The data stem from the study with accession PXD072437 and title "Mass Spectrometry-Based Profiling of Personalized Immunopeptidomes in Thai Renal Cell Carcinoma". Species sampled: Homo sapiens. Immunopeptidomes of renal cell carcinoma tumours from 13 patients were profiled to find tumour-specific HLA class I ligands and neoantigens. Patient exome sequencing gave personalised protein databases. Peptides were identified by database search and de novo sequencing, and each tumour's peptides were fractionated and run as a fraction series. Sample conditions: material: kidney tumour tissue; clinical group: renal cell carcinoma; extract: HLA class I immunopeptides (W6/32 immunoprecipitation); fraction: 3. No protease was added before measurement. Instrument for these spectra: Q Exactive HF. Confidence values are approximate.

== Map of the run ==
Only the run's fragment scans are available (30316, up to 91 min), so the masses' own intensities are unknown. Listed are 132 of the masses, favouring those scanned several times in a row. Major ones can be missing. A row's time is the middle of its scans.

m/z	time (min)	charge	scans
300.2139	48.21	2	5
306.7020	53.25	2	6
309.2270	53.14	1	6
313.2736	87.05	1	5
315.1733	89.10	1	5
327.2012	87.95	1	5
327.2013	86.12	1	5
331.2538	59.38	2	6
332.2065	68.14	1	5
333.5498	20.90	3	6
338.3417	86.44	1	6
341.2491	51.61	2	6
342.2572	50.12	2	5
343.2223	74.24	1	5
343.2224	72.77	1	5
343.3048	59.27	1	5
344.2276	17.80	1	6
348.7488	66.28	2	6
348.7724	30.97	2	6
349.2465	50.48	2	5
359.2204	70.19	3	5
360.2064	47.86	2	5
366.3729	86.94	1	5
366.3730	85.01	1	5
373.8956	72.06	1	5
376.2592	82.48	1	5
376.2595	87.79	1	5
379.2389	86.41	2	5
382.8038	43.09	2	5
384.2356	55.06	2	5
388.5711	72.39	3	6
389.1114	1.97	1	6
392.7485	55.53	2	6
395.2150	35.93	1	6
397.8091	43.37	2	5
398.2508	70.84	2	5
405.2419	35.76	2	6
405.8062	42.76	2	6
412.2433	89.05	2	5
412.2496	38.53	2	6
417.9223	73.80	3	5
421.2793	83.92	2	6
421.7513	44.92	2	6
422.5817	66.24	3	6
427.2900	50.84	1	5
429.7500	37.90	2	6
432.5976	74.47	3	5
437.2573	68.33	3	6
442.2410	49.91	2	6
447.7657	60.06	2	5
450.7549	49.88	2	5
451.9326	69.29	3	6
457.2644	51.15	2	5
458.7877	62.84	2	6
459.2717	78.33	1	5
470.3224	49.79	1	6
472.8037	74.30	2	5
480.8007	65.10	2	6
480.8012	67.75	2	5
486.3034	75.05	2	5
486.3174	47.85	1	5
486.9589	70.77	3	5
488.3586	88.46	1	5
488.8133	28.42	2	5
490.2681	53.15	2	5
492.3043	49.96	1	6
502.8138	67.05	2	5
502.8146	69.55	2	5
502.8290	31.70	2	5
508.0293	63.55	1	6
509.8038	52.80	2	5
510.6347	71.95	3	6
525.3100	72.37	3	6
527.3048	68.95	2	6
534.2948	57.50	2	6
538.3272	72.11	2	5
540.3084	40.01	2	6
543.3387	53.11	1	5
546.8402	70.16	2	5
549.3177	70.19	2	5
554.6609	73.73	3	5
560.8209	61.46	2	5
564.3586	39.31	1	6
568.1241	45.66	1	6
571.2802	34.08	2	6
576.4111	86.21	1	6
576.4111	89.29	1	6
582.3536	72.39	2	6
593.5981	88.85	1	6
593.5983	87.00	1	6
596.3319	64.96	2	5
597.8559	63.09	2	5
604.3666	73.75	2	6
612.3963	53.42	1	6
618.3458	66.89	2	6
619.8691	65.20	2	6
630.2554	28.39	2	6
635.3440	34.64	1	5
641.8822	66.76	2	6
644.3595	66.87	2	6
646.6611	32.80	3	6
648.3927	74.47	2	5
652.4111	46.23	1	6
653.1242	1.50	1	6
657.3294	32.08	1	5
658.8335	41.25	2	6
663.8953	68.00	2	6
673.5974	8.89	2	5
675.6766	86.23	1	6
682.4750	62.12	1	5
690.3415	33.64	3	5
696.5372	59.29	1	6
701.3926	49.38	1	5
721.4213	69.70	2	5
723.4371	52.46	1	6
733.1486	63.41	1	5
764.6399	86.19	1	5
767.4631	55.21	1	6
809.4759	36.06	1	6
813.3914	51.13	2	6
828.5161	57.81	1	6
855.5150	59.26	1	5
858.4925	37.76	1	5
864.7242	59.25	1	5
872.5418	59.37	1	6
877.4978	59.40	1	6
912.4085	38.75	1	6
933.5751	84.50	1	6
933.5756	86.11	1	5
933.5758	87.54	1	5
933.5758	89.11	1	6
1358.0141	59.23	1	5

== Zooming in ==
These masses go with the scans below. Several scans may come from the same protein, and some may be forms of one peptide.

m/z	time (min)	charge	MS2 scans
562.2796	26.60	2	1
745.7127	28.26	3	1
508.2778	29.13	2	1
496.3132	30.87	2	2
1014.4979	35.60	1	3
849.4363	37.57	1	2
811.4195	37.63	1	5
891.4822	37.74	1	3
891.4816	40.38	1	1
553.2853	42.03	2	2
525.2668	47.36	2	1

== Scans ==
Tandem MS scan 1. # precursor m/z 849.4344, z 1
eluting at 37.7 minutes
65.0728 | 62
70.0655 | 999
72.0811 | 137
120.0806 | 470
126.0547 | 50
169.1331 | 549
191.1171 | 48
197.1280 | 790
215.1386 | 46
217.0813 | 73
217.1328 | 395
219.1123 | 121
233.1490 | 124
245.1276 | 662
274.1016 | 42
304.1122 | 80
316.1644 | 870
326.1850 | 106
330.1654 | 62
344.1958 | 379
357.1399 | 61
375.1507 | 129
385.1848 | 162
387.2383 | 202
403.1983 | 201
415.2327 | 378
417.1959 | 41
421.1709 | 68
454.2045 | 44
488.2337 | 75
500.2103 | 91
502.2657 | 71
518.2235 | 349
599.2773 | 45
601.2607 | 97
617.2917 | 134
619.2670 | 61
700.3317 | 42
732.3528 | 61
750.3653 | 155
Match: VPFASDTI
Reliability: very strong
Could also be: none in contention
Annotation:
y2: 233.1490
y7: 750.3653
b2: 197.1280
b3: 344.1958
b4: 415.2327
b5: 502.2657
b6: 617.2917
y2-18: 215.1386
y3-18: 330.1654
y4-18: 417.1959
y5-18: 488.2337
y7-18: 732.3528
b6-18: 599.2773
b7-18: 700.3317
a2: 169.1331
a4: 387.2383
int(FA-28): 191.1171
int(DT): 217.0813
int(PF-28): 217.1328
int(FA): 219.1123
int(PF): 245.1276
int(ASD): 274.1016
int(SDT): 304.1122
int(PFA): 316.1644
int(ASDT): 375.1507
int(PFAS): 403.1983
int(FASD): 421.1709
int(PFASD): 518.2235
int(PFASDT): 619.2670
immonium P: 70.0655
immonium V: 72.0811
immonium F: 120.0806

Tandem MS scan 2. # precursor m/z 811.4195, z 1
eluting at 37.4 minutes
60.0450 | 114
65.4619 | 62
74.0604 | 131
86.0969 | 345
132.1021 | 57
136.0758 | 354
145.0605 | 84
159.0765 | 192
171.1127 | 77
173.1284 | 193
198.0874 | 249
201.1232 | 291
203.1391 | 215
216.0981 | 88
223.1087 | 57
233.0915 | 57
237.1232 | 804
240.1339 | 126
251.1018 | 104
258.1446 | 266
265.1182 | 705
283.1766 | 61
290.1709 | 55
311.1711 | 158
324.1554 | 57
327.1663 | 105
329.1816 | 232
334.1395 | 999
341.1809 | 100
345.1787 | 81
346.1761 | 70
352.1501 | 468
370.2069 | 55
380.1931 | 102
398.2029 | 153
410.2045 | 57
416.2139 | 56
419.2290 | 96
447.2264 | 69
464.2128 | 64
Match: TYSLGSAL
Reliability: strong
Could also be: none in contention
Annotation:
y1: 132.1021
y2: 203.1391
y3: 290.1709
b2: 265.1182
b3: 352.1501
y4-18: 329.1816
b4-18: 447.2264
a1: 74.0604
a2: 237.1232
a3: 324.1554
int(GS): 145.0605
int(SA): 159.0765
int(LG): 171.1127
int(SL-28): 173.1284
int(GSA-18): 198.0874
int(SL): 201.1232
int(GSA): 216.0981
int(YS-28): 223.1087
int(YS-18): 233.0915
int(SLG-18): 240.1339
int(YS): 251.1018
int(SLG): 258.1446
int(SLGS): 345.1787
immonium S: 60.0450
immonium L/I: 86.0969
immonium Y: 136.0758

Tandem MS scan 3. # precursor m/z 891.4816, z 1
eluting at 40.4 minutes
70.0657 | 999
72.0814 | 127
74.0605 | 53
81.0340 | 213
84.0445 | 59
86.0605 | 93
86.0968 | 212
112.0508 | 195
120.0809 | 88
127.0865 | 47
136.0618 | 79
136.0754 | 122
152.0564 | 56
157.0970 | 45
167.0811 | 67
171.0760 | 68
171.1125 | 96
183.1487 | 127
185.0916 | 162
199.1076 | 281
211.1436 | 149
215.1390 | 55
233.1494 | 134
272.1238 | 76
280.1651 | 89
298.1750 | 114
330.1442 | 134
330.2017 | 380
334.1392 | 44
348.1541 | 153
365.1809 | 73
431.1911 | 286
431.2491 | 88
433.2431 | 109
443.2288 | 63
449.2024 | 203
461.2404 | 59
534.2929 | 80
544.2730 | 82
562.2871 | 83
Match: LPSYTPTI
Reliability: strong
Could also be: IPYSTPTL (very weak)
More than one sequence is compatible with the scan.
Annotation, taking the likeliest candidate:
y2: 233.1494
y3: 330.2017
y4: 431.2491
b2: 211.1436
b3: 298.1750
b4: 461.2404
b5: 562.2871
y2-18: 215.1390
b4-18: 443.2288
b5-18: 544.2730
a2: 183.1487
a4: 433.2431
a5: 534.2929
int(PS-28): 157.0970
int(PS-18): 167.0811
int(TP-28): 171.1125
int(PS): 185.0916
int(TP): 199.1076
int(PSY-18): 330.1442
int(PSY): 348.1541
int(PSYT): 449.2024
immonium P: 70.0657
immonium T: 74.0605
immonium L/I: 86.0968
immonium Y: 136.0754

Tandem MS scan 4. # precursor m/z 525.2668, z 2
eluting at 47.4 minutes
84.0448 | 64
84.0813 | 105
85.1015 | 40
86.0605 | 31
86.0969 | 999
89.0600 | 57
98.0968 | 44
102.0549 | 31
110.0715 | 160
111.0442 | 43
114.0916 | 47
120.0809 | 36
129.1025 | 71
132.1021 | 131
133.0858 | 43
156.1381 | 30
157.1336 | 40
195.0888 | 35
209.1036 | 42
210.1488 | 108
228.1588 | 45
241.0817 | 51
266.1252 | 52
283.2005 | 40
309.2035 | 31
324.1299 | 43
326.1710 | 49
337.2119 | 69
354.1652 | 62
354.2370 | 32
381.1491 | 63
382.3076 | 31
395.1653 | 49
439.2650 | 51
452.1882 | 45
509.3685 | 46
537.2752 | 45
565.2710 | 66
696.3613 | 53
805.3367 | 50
Match: [Gln->pyro-Glu]-QEIADAHGLL
Reliability: very strong
Could also be: none in contention
Annotation:
y1: 132.1021
y4: 439.2650
y7: 696.3613
b2: 241.0817
b3: 354.1652
b8: 805.3367
y1-18: 114.0916
a1: 84.0448
a3: 326.1710
int(HG): 195.0888
int(AH): 209.1036
int(AHG): 266.1252
int(DAH): 324.1299
int(DAHG): 381.1491
int(ADAH): 395.1653
immonium L/I: 86.0969
immonium E: 102.0549
immonium H: 110.0715

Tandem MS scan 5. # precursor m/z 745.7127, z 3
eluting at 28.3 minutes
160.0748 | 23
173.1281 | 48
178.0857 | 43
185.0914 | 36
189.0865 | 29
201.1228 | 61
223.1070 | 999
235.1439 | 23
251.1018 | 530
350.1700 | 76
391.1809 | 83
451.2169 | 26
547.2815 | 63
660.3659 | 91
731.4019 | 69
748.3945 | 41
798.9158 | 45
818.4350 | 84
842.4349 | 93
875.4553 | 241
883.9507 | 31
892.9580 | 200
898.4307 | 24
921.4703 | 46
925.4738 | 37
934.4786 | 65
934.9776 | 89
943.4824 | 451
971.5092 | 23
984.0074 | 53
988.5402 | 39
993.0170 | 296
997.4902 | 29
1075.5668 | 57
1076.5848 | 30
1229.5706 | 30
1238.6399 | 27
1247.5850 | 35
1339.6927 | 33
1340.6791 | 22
Match: SYVTTSTRTYSLGSALRPSTS
Reliability: very strong
Could also be: none in contention
Annotation:
y4: 391.1809
y5: 547.2815
y6: 660.3659
y7: 731.4019
y8: 818.4350
y9: 875.4553
y10: 988.5402
y11: 1075.5668
y12: 1238.6399
y13: 1339.6927
y14^2: 748.3945
y15^2: 798.9158
y16^2: 842.4349
y17^2: 892.9580
y18^2: 943.4824
y19^2: 993.0170
b2: 251.1018
b3: 350.1700
b4: 451.2169
b9: 997.4902
b11: 1247.5850
b18^2: 971.5092
y2-18: 189.0865
y17-18^2: 883.9507
y18-18^2: 934.4786
y19-18^2: 984.0074
b11-18: 1229.5706
a2: 223.1070
int(VT-28): 173.1281
int(PS): 185.0914
int(VT): 201.1228
y18-18^2 M+1: 934.9776

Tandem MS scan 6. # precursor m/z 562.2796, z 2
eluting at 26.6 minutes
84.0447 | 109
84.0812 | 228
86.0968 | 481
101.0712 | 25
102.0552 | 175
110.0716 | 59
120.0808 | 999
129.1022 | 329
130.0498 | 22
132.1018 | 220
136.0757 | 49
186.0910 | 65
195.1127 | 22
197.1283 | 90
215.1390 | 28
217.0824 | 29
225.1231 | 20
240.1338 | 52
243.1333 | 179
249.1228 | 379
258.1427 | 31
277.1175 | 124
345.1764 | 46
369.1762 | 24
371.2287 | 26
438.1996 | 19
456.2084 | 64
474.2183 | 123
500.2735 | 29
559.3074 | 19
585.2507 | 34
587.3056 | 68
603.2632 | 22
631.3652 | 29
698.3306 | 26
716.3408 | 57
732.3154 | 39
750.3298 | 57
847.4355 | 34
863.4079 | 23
Match: FESEKEIEL
Reliability: moderate
Could also be: TFDEKELEL (very weak)
More than one sequence is compatible with the scan.
Annotation, taking the likeliest candidate:
y1: 132.1018
y5: 631.3652
y7: 847.4355
b2: 277.1175
b6: 750.3298
b7: 863.4079
y2-18: 243.1333
b6-18: 732.3154
a2: 249.1228
int(ES): 217.0824
int(EK-18): 240.1338
int(EK): 258.1427
int(SEK): 345.1764
int(KEI): 371.2287
int(ESEK): 474.2183
int(EKEI): 500.2735
immonium E-18: 84.0447
immonium K-17: 84.0812
immonium L/I: 86.0968
immonium E: 102.0552
immonium F: 120.0808

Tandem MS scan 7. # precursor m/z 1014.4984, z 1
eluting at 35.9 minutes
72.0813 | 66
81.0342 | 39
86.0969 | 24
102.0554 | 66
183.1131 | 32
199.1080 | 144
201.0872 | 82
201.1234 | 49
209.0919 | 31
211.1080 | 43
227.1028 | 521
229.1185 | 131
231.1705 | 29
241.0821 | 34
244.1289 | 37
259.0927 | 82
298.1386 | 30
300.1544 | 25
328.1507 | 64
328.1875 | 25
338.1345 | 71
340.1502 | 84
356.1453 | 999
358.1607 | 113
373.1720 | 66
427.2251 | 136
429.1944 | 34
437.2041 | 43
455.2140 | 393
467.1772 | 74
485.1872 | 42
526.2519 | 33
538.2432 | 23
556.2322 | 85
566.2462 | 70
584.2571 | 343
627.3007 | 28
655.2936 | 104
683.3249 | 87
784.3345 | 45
Match: AEPEEVEVL
Reliability: strong
Could also be: EEPVEEAVI (very weak)
More than one sequence is compatible with the scan.
Annotation, taking the likeliest candidate:
y2: 231.1705
b2: 201.0872
b3: 298.1386
b6: 655.2936
b7: 784.3345
a6: 627.3007
immonium V: 72.0813
immonium L/I: 86.0969
immonium E: 102.0554

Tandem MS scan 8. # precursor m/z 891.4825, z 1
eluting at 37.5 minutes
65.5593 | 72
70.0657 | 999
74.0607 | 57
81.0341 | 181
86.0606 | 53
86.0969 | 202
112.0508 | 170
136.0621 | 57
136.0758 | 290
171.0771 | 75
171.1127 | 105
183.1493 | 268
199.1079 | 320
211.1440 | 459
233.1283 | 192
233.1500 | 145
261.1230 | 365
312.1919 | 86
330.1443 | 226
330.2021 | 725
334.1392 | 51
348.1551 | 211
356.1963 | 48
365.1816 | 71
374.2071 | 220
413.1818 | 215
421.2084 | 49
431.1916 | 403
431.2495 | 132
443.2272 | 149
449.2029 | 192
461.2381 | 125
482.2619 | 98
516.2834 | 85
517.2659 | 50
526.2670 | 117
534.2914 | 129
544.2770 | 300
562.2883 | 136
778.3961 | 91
Match: IPYSTPTL
Reliability: very strong
Could also be: none in contention
Annotation:
y2: 233.1500
y3: 330.2021
y4: 431.2495
y7: 778.3961
b2: 211.1440
b3: 374.2071
b4: 461.2381
b5: 562.2883
y3-18: 312.1919
b4-18: 443.2272
b5-18: 544.2770
a2: 183.1493
a5: 534.2914
int(TP-28): 171.1127
int(TP): 199.1079
int(PY-28): 233.1283
int(PY): 261.1230
int(PYS-18): 330.1443
int(PYS): 348.1551
int(PYST): 449.2029
immonium P: 70.0657
immonium T: 74.0607
immonium L/I: 86.0969
immonium Y: 136.0758

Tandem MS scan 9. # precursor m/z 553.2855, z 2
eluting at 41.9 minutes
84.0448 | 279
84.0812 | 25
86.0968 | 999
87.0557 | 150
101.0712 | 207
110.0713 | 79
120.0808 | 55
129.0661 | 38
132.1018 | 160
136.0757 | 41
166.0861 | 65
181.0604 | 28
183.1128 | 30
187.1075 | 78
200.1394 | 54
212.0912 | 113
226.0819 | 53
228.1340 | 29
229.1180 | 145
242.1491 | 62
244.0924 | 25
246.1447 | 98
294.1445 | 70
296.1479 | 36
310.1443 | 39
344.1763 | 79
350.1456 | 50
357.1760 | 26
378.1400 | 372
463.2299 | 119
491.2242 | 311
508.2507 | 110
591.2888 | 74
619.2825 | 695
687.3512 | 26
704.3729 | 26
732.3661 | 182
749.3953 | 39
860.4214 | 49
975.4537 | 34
Match: [Gln->pyro-Glu]-QEHLQLQNL
Reliability: very strong
Could also be: none in contention
Annotation:
y1: 132.1018
y2: 246.1447
b3: 378.1400
b4: 491.2242
b5: 619.2825
b5^2: 310.1443
b6: 732.3661
b7: 860.4214
y2-18: 228.1340
y2-17: 229.1180
y3-17: 357.1760
a1: 84.0448
a3: 350.1456
a4: 463.2299
a5: 591.2888
a6: 704.3729
int(LQ): 242.1491
int(EHLQ): 508.2507
immonium L/I: 86.0968
immonium N: 87.0557
immonium Q: 101.0712
immonium H: 110.0713

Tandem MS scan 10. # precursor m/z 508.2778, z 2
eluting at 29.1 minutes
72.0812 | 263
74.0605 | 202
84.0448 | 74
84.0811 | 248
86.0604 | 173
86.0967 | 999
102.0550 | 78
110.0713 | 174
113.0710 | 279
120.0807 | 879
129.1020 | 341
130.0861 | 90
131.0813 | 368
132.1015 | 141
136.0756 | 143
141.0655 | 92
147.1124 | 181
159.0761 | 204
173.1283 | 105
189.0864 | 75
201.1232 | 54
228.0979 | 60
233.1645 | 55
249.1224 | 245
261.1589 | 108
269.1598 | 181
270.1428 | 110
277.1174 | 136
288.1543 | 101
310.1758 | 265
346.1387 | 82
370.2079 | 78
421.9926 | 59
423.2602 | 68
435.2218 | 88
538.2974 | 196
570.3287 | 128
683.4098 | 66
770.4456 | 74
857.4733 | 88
Match: GTSSLFIYK
Reliability: very strong
Could also be: none in contention
Annotation:
y1: 147.1124
y2: 310.1758
y3: 423.2602
y4: 570.3287
y5: 683.4098
y6: 770.4456
y7: 857.4733
b2: 159.0761
y1-18: 129.1020
y1-17: 130.0861
b2-18: 141.0655
b3-18: 228.0979
a2: 131.0813
int(SL-28): 173.1283
int(TS): 189.0864
int(SL): 201.1232
int(LF-28): 233.1645
int(LF): 261.1589
int(SSL-18): 270.1428
int(SSL): 288.1543
int(SSLF): 435.2218
immonium T: 74.0605
immonium K-17: 84.0811
immonium L/I: 86.0967
immonium F: 120.0807
immonium Y: 136.0756

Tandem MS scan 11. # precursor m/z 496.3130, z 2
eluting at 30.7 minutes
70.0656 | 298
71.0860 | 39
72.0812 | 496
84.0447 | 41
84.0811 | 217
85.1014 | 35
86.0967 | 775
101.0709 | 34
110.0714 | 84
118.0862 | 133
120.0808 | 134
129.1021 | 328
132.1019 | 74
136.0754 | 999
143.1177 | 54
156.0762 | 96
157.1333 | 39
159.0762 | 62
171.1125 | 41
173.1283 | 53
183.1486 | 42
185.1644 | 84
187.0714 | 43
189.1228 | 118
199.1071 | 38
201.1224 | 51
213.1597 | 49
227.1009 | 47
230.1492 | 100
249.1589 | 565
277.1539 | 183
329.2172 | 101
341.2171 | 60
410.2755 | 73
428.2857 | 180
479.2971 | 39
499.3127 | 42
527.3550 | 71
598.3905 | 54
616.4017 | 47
Match: YLVTKVVAV
Reliability: moderate
Could also be: none in contention
Annotation:
y1: 118.0862
y2: 189.1228
y6: 616.4017
b2: 277.1539
y2-18: 171.1125
y6-18: 598.3905
a2: 249.1589
int(VT-28): 173.1283
int(LV-28): 185.1644
int(VT): 201.1224
int(LV): 213.1597
int(TK): 230.1492
int(VTK): 329.2172
int(VTKV): 428.2857
immonium V: 72.0812
immonium K-17: 84.0811
immonium L/I: 86.0967
immonium Y: 136.0754

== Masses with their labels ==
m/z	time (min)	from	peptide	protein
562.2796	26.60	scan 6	FESEKEIEL (uncertain)	-
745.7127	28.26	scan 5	SYVTTSTRTYSLGSALRPSTS	VIM
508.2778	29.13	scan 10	GTSSLFIYK	BBS10
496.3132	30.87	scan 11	YLVTKVVAV (uncertain)	PCDHGB2 (or a close relative), if the peptide is right
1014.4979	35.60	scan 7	AEPEEVEVL	-
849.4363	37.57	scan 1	VPFASDTI	PCDHGB2
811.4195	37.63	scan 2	TYSLGSAL	VIM
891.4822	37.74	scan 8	IPYSTPTL	BBS10
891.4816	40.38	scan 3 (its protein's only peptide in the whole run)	LPSYTPTI	HEG1 (rests on one peptide)
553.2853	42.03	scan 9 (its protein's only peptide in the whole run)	[Gln->pyro-Glu]-QEHLQLQNL	CLTC (rests on one peptide)
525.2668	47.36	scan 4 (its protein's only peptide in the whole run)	[Gln->pyro-Glu]-QEIADAHGLL	APBA3 (rests on one peptide)

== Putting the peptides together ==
- Scans 2 and 5: 2 peptides of Vimentin (VIM, P08670). These scans cover residues 29-49 of its 466 residues.
- Scans 8 and 10: 2 peptides of BBSome complex assembly protein BBS10 (BBS10, Q8TAM1). These scans cover residues 441-449 and 504-511 of its 723 residues.